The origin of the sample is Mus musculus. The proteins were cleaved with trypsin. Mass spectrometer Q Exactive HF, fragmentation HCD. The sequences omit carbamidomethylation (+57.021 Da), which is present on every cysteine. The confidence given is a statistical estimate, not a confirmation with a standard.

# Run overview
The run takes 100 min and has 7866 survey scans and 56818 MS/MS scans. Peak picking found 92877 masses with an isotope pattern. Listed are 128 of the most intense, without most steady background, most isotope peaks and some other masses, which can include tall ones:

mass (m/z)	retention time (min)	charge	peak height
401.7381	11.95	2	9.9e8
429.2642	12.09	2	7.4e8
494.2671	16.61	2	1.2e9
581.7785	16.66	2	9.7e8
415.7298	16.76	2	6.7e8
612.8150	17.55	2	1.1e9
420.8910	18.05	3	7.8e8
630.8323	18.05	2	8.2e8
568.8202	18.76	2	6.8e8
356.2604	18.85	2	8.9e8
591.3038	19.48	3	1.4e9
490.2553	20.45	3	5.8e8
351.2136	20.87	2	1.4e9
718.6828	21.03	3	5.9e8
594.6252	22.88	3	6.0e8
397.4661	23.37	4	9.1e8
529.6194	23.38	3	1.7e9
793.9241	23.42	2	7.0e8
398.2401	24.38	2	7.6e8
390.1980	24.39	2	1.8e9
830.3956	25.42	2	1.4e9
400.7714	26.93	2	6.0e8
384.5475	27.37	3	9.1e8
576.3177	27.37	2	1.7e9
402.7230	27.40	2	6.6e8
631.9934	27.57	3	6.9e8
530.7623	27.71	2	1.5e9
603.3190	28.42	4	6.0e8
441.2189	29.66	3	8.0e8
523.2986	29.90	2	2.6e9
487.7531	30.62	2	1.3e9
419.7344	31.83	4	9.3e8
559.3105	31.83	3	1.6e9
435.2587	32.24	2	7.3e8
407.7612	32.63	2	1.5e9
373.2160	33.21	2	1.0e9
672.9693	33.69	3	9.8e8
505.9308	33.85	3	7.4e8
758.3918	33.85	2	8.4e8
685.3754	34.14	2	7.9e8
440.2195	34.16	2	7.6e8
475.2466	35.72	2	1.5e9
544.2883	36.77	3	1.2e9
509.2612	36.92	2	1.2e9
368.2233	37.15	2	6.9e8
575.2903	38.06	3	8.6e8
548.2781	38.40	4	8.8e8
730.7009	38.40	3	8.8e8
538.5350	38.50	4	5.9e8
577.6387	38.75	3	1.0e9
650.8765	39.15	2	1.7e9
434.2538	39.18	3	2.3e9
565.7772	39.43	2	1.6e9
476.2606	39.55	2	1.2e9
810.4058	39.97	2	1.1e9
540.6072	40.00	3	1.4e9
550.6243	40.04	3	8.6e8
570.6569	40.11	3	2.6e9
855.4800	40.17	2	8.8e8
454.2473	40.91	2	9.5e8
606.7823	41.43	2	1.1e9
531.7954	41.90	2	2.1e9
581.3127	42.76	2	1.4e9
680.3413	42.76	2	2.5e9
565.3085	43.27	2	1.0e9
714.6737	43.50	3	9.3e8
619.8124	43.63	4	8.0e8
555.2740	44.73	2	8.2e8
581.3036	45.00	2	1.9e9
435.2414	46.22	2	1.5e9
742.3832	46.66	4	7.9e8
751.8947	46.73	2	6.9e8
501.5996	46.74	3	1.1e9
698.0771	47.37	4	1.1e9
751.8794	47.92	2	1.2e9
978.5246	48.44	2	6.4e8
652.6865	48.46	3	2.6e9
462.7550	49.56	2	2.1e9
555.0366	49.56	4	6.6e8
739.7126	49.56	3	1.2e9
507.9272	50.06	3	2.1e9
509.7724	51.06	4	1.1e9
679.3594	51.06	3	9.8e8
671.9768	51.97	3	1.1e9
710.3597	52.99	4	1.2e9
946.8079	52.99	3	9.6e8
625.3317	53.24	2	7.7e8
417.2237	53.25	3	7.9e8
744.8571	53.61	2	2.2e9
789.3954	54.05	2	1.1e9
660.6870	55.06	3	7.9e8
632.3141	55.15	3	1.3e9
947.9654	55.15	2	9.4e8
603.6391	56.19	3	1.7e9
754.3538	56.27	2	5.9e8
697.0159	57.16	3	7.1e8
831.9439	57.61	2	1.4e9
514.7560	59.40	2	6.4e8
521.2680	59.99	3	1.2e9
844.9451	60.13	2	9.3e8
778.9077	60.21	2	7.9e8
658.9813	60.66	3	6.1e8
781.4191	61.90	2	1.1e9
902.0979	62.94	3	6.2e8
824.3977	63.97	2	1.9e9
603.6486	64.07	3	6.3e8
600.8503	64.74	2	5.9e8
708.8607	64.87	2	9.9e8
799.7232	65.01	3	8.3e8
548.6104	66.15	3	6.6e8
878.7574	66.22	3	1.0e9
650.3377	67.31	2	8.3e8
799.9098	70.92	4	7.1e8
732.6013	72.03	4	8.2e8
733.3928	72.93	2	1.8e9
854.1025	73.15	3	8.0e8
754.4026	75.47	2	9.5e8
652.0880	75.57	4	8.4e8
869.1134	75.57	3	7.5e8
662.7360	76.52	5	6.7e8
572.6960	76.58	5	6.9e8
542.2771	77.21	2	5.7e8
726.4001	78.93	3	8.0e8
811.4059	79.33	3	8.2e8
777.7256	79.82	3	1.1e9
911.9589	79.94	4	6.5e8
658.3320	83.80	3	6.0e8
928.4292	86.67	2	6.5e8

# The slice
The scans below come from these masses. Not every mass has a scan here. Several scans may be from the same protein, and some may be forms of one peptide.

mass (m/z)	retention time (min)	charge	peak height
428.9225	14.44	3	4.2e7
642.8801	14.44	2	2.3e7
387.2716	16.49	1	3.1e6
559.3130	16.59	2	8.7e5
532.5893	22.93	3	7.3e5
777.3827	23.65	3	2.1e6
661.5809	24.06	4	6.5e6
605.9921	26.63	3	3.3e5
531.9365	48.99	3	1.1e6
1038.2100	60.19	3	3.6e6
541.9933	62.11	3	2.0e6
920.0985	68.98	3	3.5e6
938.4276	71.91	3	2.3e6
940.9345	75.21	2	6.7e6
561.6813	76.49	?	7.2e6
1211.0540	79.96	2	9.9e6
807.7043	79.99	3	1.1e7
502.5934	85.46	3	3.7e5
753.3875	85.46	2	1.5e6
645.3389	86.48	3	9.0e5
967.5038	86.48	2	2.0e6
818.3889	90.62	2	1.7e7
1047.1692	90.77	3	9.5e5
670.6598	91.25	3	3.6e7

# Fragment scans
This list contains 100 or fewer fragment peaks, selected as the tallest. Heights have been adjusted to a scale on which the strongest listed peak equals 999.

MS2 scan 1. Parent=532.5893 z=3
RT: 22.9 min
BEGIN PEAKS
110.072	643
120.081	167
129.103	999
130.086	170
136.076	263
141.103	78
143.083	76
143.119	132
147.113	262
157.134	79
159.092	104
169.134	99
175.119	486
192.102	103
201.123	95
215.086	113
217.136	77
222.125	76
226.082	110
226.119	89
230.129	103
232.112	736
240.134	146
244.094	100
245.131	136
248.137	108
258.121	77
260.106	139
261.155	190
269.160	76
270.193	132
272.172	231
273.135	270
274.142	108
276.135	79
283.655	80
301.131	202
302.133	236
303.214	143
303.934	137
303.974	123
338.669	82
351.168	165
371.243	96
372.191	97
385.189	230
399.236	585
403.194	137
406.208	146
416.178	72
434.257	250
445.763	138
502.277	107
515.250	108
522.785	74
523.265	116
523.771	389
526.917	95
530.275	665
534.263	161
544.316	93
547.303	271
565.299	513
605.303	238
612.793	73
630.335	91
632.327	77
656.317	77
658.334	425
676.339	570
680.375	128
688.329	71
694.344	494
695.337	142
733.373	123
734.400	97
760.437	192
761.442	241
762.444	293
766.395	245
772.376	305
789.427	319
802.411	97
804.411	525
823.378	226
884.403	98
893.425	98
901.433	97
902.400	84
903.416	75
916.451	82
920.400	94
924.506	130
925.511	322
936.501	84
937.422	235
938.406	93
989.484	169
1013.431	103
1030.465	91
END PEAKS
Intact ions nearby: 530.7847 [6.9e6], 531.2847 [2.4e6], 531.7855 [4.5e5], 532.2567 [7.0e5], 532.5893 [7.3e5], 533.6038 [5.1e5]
Assignment: RLEMQNEEMMKR as its M+1 isotope
Probability: 0.99
Ion assignments: 175.12 (y1), 270.19 (b2), 303.21 (y2), 338.67 (y5-H2O++), 371.24 (a3), 399.24 (b3), 403.19 (y6-H2O++), 434.26 (y3), 530.28 (b4), 565.30 (y4), 658.33 (b5), 676.34 (y5-H2O), 694.34 (y5), 772.38 (b6), 823.38 (y6), 884.40 (b7-NH3), 901.43 (b7), 920.40 (y7-NH3), 937.42 (y7), 1013.43 (b8-NH3), 1030.47 (b8)

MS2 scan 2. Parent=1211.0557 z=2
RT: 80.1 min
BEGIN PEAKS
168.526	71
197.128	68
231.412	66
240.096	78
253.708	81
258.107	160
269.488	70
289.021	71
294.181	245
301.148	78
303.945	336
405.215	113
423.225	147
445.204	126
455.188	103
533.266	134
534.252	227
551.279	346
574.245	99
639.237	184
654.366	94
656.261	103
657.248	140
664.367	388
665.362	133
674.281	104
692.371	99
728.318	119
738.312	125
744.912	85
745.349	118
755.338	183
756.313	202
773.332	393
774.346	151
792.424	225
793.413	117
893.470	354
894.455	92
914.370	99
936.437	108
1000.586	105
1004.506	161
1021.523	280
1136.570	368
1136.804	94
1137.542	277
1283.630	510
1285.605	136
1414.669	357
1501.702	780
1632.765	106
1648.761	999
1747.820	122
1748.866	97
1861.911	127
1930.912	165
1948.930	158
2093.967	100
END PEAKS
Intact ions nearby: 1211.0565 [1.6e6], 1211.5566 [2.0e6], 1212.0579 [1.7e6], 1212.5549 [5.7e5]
Assignment: AGAEGSSNVFSMFDQTQIQEFK
Probability: 0.98
Ion assignments: 240.10 (internal QE-H2O), 258.11 (internal QE), 294.18 (y2), 405.22 (y3-H2O), 423.23 (y3), 455.19 (b6-H2O), 533.27 (y4-H2O), 534.25 (y4-NH3), 551.28 (y4), 656.26 (b8-H2O), 657.25 (b8-NH3), 664.37 (y5), 674.28 (b8), 745.35 (a9), 755.34 (b9-H2O), 756.31 (b9-NH3), 773.33 (b9), 792.42 (y6), 893.47 (y7), 1004.51 (y8-NH3), 1021.52 (y8), 1136.57 (y9), 1283.63 (y10), 1414.67 (y11), 1501.70 (y12), 1648.76 (y13), 1747.82 (y14), 1861.91 (y15), 1930.91 (y16-H2O), 1948.93 (y16)

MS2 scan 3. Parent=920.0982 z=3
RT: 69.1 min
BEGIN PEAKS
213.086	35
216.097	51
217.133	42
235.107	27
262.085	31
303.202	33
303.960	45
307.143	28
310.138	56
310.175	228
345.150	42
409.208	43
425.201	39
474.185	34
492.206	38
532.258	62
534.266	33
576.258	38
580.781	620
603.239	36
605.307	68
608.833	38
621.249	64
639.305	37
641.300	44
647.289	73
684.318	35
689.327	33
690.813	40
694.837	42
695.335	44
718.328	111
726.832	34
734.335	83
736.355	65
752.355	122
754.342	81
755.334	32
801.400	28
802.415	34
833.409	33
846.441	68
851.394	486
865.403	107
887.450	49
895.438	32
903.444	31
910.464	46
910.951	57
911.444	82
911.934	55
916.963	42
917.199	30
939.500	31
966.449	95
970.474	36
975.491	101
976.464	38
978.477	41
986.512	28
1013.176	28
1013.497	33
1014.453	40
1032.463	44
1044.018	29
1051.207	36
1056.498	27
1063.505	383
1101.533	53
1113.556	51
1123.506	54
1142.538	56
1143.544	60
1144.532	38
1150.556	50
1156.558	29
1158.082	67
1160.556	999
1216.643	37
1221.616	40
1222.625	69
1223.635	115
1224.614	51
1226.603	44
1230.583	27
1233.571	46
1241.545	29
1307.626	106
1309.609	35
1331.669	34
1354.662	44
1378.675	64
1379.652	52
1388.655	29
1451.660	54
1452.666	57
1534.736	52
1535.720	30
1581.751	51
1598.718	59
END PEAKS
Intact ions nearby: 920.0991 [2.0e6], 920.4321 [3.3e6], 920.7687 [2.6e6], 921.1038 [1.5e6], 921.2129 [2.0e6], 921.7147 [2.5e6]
Assignment: FSQEEIKNM(ox)WAAFPPDVGGNVDYK
Probability: 0.99
Ion assignments: 213.09 (internal PD), 216.10 (internal SQ), 235.11 (b2), 262.09 (internal NM(ox)), 310.14 (internal PPD), 310.18 (y2), 345.15 (b3-H2O), 409.21 (internal PPDV), 425.20 (y3), 474.19 (internal SQEE), 492.21 (b4), 532.26 (y10++), 576.26 (internal KNM(ox)W), 580.78 (y11++), 603.24 (b5-H2O), 621.25 (b5), 690.81 (b11++), 695.34 (y6), 734.34 (b6), 752.36 (y7), 833.41 (y8-H2O), 966.45 (y9), 976.46 (b8), 1063.51 (y10), 1123.51 (b9), 1142.54 (y11-H2O), 1143.54 (y11-H2O M+1), 1160.56 (y11), 1307.63 (y12), 1378.68 (y13), 1451.66 (b12), 1452.67 (b12 M+1), 1534.74 (b13-CH4SO), 1598.72 (b13)

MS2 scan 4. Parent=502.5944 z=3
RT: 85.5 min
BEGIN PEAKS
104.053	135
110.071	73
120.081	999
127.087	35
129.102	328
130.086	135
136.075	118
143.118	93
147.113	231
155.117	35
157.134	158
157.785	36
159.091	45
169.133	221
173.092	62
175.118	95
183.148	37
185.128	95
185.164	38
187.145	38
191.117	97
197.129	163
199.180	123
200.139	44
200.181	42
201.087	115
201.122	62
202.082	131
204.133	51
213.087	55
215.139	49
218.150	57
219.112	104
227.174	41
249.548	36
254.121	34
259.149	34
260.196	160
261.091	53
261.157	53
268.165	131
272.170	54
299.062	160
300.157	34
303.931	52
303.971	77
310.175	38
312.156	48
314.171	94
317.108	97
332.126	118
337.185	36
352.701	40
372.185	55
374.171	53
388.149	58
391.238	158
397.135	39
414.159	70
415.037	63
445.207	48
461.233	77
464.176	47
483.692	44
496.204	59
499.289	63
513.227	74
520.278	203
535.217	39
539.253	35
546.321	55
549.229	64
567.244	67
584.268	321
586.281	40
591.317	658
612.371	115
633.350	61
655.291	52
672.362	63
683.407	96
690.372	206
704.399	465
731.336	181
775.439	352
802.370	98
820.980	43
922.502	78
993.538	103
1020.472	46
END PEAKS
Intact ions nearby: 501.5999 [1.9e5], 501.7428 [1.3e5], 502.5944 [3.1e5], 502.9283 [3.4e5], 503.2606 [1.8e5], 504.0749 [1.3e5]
Assignment: SNDPVAFALAEMLK
Probability: 0.99
Ion assignments: 104.05 (immonium M), 120.08 (immonium F), 129.10 (y1-H2O), 130.09 (y1-NH3), 147.11 (y1), 157.13 (internal AL-CO), 169.13 (internal PV-CO), 173.09 (internal AE-CO), 185.13 (internal AL), 191.12 (internal AF-CO), 197.13 (internal PV), 201.09 (internal AE), 202.08 (b2), 213.09 (internal DP), 219.11 (internal AF), 260.20 (y2), 261.09 (internal EM), 268.17 (internal PVA), 312.16 (internal DPV), 314.17 (internal LAE), 317.11 (b3), 332.13 (internal AEM), 352.70 (y6++), 374.17 (internal EML), 391.24 (y3), 397.14 (b4-NH3), 414.16 (b4), 445.21 (internal LAEM), 496.20 (b5-NH3), 513.23 (b5), 520.28 (y4), 567.24 (b6-NH3), 584.27 (b6), 591.32 (y5), 704.40 (y6), 731.34 (b7), 775.44 (y7), 802.37 (b8), 922.50 (y8), 993.54 (y9)

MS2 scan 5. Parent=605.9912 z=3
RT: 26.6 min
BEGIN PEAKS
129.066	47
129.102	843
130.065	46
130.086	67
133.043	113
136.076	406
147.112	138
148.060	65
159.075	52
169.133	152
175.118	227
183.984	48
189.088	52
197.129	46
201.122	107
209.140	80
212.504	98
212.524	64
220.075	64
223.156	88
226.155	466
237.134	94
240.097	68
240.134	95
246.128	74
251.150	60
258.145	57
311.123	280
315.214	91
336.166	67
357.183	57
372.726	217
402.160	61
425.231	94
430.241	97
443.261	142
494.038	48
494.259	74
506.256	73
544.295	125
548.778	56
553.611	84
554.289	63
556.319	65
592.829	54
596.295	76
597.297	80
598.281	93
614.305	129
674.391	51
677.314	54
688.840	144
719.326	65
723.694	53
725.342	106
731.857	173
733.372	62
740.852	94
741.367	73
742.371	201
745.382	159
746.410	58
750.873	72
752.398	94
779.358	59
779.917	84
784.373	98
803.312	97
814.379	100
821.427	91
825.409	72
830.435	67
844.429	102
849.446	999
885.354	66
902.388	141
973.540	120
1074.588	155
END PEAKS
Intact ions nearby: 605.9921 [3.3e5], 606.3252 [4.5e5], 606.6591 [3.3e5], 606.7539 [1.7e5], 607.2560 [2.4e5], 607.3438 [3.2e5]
Assignment: KENLEQPKPFVTTER
Probability: 0.99
Ion assignments: 175.12 (y1), 240.13 (b2-H2O), 258.15 (b2), 425.23 (y7++), 506.26 (y4), 592.83 (y10-H2O++), 596.30 (b5-H2O), 597.30 (b5-NH3), 614.31 (b5), 725.34 (b6-NH3), 742.37 (b6), 752.40 (y6), 779.92 (y13++), 821.43 (b14++), 844.43 (y14++), 849.45 (y7), 1074.59 (y9)

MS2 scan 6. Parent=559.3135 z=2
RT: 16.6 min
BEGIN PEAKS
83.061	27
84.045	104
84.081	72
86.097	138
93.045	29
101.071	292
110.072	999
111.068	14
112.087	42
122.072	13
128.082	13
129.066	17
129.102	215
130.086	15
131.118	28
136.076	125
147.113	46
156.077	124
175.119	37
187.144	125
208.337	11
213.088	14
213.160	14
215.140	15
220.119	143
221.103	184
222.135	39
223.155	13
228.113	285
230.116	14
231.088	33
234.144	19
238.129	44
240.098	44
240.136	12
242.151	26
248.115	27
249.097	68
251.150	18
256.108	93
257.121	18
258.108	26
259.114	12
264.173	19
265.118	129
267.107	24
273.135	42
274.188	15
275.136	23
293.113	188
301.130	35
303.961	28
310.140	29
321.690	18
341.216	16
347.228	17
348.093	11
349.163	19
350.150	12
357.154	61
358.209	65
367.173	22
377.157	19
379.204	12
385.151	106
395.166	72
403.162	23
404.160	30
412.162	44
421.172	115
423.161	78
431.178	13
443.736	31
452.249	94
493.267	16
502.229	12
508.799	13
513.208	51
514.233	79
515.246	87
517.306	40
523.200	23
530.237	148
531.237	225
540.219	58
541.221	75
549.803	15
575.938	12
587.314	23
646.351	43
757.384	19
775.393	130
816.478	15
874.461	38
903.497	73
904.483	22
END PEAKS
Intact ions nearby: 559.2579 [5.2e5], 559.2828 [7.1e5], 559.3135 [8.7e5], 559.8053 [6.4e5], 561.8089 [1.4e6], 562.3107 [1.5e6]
Assignment: TLKEETLQR
Probability: 0.90
Ion assignments: 84.05 (immonium E-H2O), 84.08 (immonium K-NH3), 86.10 (immonium L/I), 101.07 (immonium Q), 112.09 (immonium R-NH3), 175.12 (y1), 187.14 (a2), 215.14 (b2), 443.74 (y7-NH3++), 452.25 (y7++), 517.31 (y4), 646.35 (y5), 757.38 (y6-H2O), 775.39 (y6), 903.50 (y7)

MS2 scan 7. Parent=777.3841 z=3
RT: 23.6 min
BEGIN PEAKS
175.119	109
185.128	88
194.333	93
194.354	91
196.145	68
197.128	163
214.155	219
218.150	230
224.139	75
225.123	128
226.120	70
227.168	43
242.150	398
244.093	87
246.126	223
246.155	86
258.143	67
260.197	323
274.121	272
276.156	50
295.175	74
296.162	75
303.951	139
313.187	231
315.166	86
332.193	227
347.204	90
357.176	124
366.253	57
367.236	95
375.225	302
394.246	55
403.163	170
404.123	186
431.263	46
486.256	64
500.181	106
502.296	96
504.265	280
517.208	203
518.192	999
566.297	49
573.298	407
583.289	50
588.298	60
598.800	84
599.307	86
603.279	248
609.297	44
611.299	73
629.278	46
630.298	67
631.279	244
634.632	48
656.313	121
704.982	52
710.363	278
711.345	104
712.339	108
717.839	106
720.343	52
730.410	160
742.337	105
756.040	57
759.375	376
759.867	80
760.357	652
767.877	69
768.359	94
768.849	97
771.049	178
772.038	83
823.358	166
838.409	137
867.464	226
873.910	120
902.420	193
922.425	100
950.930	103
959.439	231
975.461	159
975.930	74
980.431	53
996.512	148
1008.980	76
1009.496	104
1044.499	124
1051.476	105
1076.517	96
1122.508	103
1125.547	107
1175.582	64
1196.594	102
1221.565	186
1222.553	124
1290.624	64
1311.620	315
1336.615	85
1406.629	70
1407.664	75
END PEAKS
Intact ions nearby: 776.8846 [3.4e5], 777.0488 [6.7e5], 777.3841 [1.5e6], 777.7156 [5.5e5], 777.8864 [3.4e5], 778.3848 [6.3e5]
Assignment: QLAVNGPQSGSDVTHQHPETAR as its M+1 isotope
Probability: 0.99
Ion assignments: 175.12 (y1), 214.16 (a2), 224.14 (b2-H2O), 225.12 (b2-NH3), 242.15 (b2), 246.16 (y2), 295.18 (b3-H2O), 296.16 (b3-NH3), 313.19 (b3), 347.20 (y3), 394.25 (b4-H2O), 566.30 (b6-NH3), 573.30 (y5), 588.30 (y10++), 710.36 (y6), 717.84 (y13++), 771.05 (parent-H2O+++), 838.41 (y7), 873.91 (y16++), 902.42 (y17++), 950.93 (y18-NH3++), 959.44 (y18++), 975.46 (y8), 1008.98 (y19++), 1044.50 (y20++), 1076.52 (y9), 1175.58 (y10), 1290.62 (y11)

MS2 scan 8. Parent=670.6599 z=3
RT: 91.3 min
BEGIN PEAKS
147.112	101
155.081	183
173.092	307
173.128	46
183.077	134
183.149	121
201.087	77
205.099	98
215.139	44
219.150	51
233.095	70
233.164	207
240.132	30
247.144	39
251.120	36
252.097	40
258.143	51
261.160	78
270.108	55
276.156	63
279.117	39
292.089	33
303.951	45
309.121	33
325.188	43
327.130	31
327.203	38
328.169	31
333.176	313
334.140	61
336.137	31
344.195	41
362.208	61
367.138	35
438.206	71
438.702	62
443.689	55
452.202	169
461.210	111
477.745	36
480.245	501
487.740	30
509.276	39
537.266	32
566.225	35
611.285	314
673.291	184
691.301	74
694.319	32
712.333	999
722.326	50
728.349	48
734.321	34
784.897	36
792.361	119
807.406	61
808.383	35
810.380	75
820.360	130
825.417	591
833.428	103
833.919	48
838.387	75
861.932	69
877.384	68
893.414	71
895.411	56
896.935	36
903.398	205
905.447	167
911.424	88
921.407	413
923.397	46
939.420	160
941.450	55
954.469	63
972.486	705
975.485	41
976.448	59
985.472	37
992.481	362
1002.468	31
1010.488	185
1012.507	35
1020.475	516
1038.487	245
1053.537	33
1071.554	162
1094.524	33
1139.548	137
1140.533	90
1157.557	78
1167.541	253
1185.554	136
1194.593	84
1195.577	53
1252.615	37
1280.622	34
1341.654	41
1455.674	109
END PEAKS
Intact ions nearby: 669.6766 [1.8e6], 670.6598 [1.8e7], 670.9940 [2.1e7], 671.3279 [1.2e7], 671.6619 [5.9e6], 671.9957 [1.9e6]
Assignment: unassigned

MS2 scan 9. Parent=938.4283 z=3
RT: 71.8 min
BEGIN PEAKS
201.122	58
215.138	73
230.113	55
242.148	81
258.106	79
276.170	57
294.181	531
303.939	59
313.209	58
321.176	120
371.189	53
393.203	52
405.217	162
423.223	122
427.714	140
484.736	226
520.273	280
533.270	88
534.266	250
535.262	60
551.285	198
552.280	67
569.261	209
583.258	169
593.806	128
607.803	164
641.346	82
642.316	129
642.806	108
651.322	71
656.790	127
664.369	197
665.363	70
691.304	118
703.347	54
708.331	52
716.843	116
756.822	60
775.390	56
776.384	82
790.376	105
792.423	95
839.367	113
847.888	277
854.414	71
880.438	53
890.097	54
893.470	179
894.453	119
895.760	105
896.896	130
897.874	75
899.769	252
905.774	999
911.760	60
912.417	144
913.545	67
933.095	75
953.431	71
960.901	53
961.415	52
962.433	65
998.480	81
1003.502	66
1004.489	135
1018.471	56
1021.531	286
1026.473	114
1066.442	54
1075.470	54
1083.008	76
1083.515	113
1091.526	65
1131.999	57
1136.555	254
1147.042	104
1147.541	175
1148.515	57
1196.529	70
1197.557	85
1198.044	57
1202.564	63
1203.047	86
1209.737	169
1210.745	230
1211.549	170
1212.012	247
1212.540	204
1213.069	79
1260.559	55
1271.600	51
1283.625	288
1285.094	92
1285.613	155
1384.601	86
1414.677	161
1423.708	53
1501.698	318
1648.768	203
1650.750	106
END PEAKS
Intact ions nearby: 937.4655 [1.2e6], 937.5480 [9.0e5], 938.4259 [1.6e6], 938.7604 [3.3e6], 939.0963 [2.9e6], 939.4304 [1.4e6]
Compared with scan 2, the neutral mass is about 392.17 Da heavier. Recurring here: scan 2's y6, y7, y8, y9, y10, y11, y12 and y13. Moved by the same mass: scan 2's b8 to 1066.44 (b10 here).
Assignment: RRAGAEGSS(ph)NVFSMFDQTQIQEFK
Probability: 0.90
Alternative assignments: RRAGAEGS(ph)SNVFSMFDQTQIQEFK (prob. 0.10)
Ion assignments (best match): 230.11 (internal QT), 242.15 (internal QI), 258.11 (internal QE), 276.17 (y2-H2O), 294.18 (y2), 313.21 (b2), 321.18 (b6++), 371.19 (internal IQE), 393.20 (b8++), 405.22 (y3-H2O), 423.22 (y3), 427.71 (b9-H3PO4++), 484.74 (b10-H3PO4++), 533.27 (y4-H2O), 551.29 (y4), 583.26 (b11++), 607.80 (b12-H3PO4++), 641.35 (b6), 642.32 (y10++), 651.32 (b13-H3PO4++), 656.79 (b12++), 664.37 (y5), 691.30 (b13-H2O++), 716.84 (b14-H3PO4++), 756.82 (b14-H2O++), 775.39 (y6-NH3), 790.38 (b15-H3PO4++), 792.42 (y6), 839.37 (b15++), 847.89 (b16-H3PO4++), 854.41 (b9-H3PO4), 893.47 (y7), 905.77 (parent-H3PO4+++), 960.90 (b17++), 962.43 (b18-H3PO4++), 1021.53 (y8), 1026.47 (b19-H3PO4++), 1066.44 (b10), 1083.01 (b20-H3PO4++), 1083.52 (b20-H3PO4++ M+1), 1132.00 (b20++), 1136.56 (y9), 1147.04 (b21-H3PO4++), 1147.54 (b21-H3PO4++ M+1), 1260.56 (b22++), 1283.63 (y10), 1285.09 (b23-H3PO4++), 1414.68 (y11), 1501.70 (y12), 1648.77 (y13)

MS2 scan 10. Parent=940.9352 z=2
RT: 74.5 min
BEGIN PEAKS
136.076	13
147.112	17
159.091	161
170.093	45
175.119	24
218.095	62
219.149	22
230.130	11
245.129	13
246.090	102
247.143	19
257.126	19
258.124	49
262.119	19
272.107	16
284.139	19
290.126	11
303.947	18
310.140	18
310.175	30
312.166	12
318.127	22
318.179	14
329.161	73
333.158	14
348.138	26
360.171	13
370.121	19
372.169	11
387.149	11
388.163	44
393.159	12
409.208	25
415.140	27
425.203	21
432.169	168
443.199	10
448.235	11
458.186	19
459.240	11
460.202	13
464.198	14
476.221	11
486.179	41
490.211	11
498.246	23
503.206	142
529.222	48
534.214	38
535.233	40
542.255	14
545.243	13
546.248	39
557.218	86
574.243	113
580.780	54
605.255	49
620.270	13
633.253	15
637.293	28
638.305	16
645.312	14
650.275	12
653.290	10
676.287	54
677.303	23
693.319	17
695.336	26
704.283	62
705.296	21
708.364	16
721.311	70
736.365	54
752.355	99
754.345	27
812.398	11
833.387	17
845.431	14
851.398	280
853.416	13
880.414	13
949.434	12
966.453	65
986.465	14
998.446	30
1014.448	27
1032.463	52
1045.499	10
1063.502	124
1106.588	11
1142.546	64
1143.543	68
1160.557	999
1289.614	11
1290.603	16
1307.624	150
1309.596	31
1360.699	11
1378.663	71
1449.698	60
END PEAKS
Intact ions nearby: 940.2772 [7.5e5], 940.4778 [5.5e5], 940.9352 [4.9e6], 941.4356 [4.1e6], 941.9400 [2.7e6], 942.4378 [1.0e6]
Against scan 3, this peptide measures about 877.42 Da lighter. The peaks in common include scan 3's y6, y7, y9, y10, y11, y11++, y12 and y13. Shifted by that mass: scan 3's b9 to 246.09 (b2 here), b12 to 574.24 (b5 here), b13 to 721.31 (b6 here).
Assignment: NMWAAFPPDVGGNVDYK
Probability: 0.99
Ion assignments: 136.08 (immonium Y), 147.11 (y1), 159.09 (immonium W), 218.10 (a2), 230.13 (internal WA-CO), 245.13 (internal FP), 246.09 (b2), 258.12 (internal WA), 310.14 (internal PPD), 310.18 (y2), 318.13 (internal MW), 329.16 (internal WAA), 409.21 (internal PPDV), 415.14 (b3-NH3), 425.20 (y3), 432.17 (b3), 460.20 (internal MWAA), 486.18 (b4-NH3), 503.21 (b4), 546.25 (a5), 557.22 (b5-NH3), 574.24 (b5), 580.78 (y11++), 645.31 (y12-H2O++), 693.32 (a6), 695.34 (y6), 704.28 (b6-NH3), 721.31 (b6), 752.36 (y7), 966.45 (y9), 1045.50 (y10-H2O), 1063.50 (y10), 1142.55 (y11-H2O), 1143.54 (y11-H2O M+1), 1160.56 (y11), 1289.61 (y12-H2O), 1290.60 (y12-NH3), 1307.62 (y12), 1378.66 (y13), 1449.70 (y14)

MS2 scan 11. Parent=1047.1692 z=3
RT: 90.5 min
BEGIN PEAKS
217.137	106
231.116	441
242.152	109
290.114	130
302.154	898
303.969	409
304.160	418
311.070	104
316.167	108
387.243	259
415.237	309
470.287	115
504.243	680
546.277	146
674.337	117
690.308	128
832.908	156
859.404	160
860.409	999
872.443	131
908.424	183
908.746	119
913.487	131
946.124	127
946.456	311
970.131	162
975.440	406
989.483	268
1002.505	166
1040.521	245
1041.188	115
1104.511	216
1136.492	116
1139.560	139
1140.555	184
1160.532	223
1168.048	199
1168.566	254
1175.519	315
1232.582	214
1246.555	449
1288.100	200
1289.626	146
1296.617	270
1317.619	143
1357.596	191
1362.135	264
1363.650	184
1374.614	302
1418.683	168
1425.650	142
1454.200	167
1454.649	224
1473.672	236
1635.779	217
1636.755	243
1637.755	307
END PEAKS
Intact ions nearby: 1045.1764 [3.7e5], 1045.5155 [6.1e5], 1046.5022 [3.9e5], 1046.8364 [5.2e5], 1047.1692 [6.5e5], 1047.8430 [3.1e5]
Assignment: not identified

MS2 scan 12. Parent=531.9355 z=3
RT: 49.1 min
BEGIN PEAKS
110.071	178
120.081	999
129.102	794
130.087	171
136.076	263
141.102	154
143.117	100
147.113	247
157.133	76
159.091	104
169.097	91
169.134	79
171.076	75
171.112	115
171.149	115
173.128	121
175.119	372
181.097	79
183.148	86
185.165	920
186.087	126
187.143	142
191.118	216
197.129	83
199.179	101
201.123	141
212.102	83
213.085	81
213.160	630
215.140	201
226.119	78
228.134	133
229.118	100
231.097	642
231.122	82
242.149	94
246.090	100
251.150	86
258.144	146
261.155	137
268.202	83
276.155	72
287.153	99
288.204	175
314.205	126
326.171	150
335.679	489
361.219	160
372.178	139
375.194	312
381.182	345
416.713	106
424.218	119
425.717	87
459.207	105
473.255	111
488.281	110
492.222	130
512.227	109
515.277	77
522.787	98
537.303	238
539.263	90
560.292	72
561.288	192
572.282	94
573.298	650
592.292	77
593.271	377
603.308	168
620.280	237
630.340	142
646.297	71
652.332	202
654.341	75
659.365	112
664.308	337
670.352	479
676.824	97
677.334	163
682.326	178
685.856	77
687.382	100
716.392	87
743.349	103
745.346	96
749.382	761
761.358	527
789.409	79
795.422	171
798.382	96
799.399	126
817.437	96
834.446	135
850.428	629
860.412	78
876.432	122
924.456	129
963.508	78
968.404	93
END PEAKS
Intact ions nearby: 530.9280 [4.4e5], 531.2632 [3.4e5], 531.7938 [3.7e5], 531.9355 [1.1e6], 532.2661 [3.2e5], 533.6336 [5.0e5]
Assignment: CTLHLGLEPPDSVR
Probability: 0.90
Ion assignments: 110.07 (immonium H), 175.12 (y1), 287.15 (y5++), 335.68 (y6++), 361.22 (y3), 512.23 (b4), 573.30 (y5), 652.33 (y6-H2O), 654.34 (a6), 670.35 (y6), 682.33 (b6), 795.42 (b7), 799.40 (y7), 924.46 (b8)

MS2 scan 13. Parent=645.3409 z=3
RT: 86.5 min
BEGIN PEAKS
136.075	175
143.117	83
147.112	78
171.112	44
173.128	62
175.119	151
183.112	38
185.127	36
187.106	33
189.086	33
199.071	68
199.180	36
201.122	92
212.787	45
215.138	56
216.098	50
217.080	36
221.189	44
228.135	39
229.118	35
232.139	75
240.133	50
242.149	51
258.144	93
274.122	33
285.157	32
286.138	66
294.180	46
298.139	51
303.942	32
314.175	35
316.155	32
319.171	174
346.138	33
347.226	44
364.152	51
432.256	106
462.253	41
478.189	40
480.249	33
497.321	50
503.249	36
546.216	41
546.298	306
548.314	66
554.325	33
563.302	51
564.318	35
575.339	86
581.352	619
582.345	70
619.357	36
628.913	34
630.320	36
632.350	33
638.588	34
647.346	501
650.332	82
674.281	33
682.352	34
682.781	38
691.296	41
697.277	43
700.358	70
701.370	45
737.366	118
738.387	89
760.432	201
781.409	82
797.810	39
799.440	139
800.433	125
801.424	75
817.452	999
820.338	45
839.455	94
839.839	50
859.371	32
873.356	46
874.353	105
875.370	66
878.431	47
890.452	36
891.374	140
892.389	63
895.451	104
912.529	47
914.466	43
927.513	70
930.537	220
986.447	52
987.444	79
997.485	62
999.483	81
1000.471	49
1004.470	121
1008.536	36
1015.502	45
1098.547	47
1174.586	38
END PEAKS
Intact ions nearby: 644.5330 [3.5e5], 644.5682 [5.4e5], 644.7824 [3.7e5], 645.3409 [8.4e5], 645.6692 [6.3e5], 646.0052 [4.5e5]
Assignment: DGLQNYEALLGLTNLSGR
Probability: 0.90
Ion assignments: 136.08 (immonium Y), 143.12 (internal GL-CO), 171.11 (internal GL), 173.13 (internal LS-CO), 175.12 (y1), 183.11 (internal LS-H2O), 185.13 (internal AL), 201.12 (internal LS), 215.14 (internal LT), 216.10 (internal TN), 228.14 (internal NL), 232.14 (y2), 242.15 (internal LQ), 258.14 (a3), 286.14 (b3), 319.17 (y3), 346.14 (internal YEA-H2O), 364.15 (internal YEA), 432.26 (y4), 478.19 (internal NYEA), 546.30 (y5), 630.32 (y6-NH3), 647.35 (y6), 674.28 (b6-NH3), 691.30 (b6), 760.43 (y7), 799.44 (y8-H2O), 800.43 (y8-NH3), 817.45 (y8), 820.34 (b7), 873.36 (b8-H2O), 874.35 (b8-NH3), 891.37 (b8), 912.53 (y9-H2O), 930.54 (y9), 986.45 (b9-H2O), 987.44 (b9-NH3), 1004.47 (b9), 1174.59 (b11)

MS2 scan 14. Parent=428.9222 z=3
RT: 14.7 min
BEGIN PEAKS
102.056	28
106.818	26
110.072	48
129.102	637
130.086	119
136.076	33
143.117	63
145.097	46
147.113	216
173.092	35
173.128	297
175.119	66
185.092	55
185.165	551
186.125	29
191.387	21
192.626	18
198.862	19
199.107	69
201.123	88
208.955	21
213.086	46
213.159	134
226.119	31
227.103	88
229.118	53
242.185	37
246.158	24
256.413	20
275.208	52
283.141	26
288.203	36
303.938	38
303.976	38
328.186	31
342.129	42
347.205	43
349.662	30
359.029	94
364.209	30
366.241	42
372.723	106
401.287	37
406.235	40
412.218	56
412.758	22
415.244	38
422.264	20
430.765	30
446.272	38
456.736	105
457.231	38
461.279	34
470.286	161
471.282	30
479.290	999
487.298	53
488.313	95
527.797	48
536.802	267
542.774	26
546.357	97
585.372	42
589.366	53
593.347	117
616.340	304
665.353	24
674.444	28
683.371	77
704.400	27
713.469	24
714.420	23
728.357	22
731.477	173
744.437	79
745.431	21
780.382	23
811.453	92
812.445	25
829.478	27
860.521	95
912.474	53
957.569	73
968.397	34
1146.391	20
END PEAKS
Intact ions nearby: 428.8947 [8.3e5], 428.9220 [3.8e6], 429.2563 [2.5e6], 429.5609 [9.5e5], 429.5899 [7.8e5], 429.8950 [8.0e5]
Assignment: VLDPEGKGTIKK
Probability: 0.99
Ion assignments: 102.06 (immonium E), 129.10 (y1-H2O), 130.09 (y1-NH3), 147.11 (y1), 185.09 (internal DP-CO), 185.17 (a2), 186.13 (internal GK), 199.11 (internal PE-CO), 201.12 (internal LD-CO), 213.09 (internal DP), 213.16 (b2), 227.10 (internal PE), 229.12 (internal LD), 242.19 (internal IK), 275.21 (y2), 328.19 (b3), 342.13 (internal DPE), 366.24 (y7++), 412.22 (internal PEGK), 430.77 (y8++), 470.29 (y9-H2O++), 479.29 (y9++), 527.80 (y10-H2O++), 536.80 (y10++), 546.36 (y5), 593.35 (y11++), 713.47 (y7-H2O), 731.48 (y7), 860.52 (y8), 957.57 (y9)

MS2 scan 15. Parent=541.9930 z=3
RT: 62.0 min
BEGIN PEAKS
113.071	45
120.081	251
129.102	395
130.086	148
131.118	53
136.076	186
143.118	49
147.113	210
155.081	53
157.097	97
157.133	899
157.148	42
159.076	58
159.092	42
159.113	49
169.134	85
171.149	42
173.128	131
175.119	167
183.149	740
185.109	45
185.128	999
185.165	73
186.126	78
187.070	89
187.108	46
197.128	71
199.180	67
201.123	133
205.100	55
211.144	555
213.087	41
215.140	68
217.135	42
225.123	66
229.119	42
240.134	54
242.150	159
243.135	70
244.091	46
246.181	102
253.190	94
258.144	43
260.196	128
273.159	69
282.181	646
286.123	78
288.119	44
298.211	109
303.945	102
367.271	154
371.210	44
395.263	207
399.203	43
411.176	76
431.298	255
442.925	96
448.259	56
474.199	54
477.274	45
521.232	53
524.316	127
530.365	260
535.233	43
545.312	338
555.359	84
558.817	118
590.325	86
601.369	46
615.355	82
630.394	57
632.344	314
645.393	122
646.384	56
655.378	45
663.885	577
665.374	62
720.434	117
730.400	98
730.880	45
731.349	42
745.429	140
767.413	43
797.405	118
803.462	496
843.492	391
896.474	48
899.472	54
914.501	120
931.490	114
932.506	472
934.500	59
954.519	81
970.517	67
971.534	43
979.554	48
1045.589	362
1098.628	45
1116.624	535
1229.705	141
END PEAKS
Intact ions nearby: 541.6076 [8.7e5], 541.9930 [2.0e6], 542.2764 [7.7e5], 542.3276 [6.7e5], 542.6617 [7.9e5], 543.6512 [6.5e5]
Assignment: ALIPLALEGTDVGKVK
Probability: 0.99
Ion assignments: 129.10 (y1-H2O), 130.09 (y1-NH3), 147.11 (y1), 157.10 (internal VG), 157.13 (a2), 159.08 (internal GT), 183.15 (internal IP-CO), 185.13 (b2), 186.13 (internal GK), 187.07 (internal EG), 211.14 (internal IP), 215.14 (internal LE-CO), 225.12 (internal LE-H2O), 243.14 (internal LE), 246.18 (y2), 282.18 (internal PLA), 288.12 (internal EGT), 298.21 (b3), 367.27 (a4), 395.26 (b4), 431.30 (y4), 442.93 (y13+++), 530.37 (y5), 558.82 (y11++), 615.36 (y12++), 645.39 (y6), 655.38 (y13-NH3++), 663.89 (y13++), 720.43 (y14++), 803.46 (y8), 914.50 (y9-H2O), 932.51 (y9), 1045.59 (y10), 1116.62 (y11), 1229.71 (y12)

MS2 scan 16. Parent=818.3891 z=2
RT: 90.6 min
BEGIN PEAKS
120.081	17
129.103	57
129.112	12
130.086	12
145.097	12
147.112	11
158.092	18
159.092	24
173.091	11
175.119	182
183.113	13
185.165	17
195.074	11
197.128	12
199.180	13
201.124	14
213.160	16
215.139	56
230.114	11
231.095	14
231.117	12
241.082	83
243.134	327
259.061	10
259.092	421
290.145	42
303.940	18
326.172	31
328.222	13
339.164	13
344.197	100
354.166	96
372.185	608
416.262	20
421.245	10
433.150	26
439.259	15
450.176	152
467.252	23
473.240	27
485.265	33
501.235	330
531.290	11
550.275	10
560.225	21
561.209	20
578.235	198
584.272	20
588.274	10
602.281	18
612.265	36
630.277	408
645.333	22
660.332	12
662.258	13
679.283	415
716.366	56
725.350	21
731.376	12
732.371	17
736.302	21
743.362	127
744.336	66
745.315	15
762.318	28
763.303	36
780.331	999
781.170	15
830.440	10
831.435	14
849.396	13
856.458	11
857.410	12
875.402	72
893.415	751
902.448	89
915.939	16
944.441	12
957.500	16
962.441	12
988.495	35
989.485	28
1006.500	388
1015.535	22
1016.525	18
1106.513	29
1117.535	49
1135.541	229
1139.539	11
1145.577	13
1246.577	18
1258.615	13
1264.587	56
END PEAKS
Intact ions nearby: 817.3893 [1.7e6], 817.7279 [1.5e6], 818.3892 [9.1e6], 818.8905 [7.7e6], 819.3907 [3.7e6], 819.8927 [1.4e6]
Assignment: (pyro)-QFLEELLTTQCDR
Probability: 0.99
Ion assignments: 120.08 (immonium F), 129.11 (immonium R), 158.09 (y1-NH3), 175.12 (y1), 197.13 (internal LT-H2O), 215.14 (internal LT), 230.11 (internal TQ), 241.08 (internal EE-H2O), 243.13 (internal LE), 259.09 (internal EE), 290.15 (y2), 328.22 (internal LLT), 344.20 (a3), 433.15 (y3-NH3), 450.18 (y3), 473.24 (a4), 485.27 (internal LEEL), 501.24 (b4), 560.23 (y4-H2O), 561.21 (y4-NH3), 578.24 (y4), 602.28 (a5), 612.27 (b5-H2O), 630.28 (b5), 662.26 (y5-NH3), 679.28 (y5), 725.35 (b6-H2O), 743.36 (b6), 762.32 (y6-H2O), 763.30 (y6-NH3), 780.33 (y6), 875.40 (y7-H2O), 893.42 (y7), 957.50 (b8), 988.50 (y8-H2O), 1006.50 (y8), 1117.54 (y9-H2O), 1135.54 (y9), 1246.58 (y10-H2O), 1264.59 (y10)

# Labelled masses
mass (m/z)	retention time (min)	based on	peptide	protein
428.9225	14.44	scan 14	VLDPEGKGTIKK	Myl11
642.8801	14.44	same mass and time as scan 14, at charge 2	VLDPEGKGTIKK	Myl11
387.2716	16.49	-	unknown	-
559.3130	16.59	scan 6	TLKEETLQR	Txlnb
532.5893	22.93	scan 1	RLEMQNEEMMKR as its M+1 isotope	Cmya5
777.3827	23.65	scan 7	QLAVNGPQSGSDVTHQHPETAR as its M+1 isotope	Txlnb
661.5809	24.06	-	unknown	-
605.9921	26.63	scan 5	KENLEQPKPFVTTER	Cmya5
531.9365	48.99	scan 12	CTLHLGLEPPDSVR	Cmya5
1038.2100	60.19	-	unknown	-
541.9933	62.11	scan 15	ALIPLALEGTDVGKVK	Unc45b
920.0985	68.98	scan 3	FSQEEIKNM(ox)WAAFPPDVGGNVDYK	Myl11
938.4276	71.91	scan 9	RRAGAEGSS(ph)NVFSMFDQTQIQEFK (site uncertain)	Myl11
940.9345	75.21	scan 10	NMWAAFPPDVGGNVDYK	Myl11
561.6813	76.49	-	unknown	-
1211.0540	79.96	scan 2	AGAEGSSNVFSMFDQTQIQEFK	Myl11
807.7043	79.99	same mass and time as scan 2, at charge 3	AGAEGSSNVFSMFDQTQIQEFK	Myl11
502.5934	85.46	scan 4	SNDPVAFALAEMLK	Tmod1
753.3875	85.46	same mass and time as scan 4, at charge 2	SNDPVAFALAEMLK	Tmod1
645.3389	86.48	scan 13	DGLQNYEALLGLTNLSGR	Unc45b
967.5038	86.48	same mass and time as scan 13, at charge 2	DGLQNYEALLGLTNLSGR	Unc45b
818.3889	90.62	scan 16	(pyro)-QFLEELLTTQCDR	Myl11
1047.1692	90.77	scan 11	unknown	-
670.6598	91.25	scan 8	unknown	-

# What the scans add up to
- Scans 1, 5 and 12: 3 peptides of Cardiomyopathy-associated protein 5 (Cmya5, Q70KF4). These scans cover residues 1799-1813, 3257-3268 and 3724-3737 of its 3739 residues.
- Scans 2, 3, 9, 10, 14 and 16: 6 peptides of Myosin regulatory light chain 11 (Myl11, P97457). These scans cover residues 8-31 and 106-154 of its 169 residues.
- Scans 6 and 7: 2 peptides of Beta-taxilin (Txlnb, Q8VBT1). These scans cover residues 230-238 and 527-548 of its 685 residues.
- Scans 13 and 15: 2 peptides of Protein unc-45 homolog B (Unc45b, Q8CGY6). These scans cover residues 678-693 and 732-749 of its 931 residues.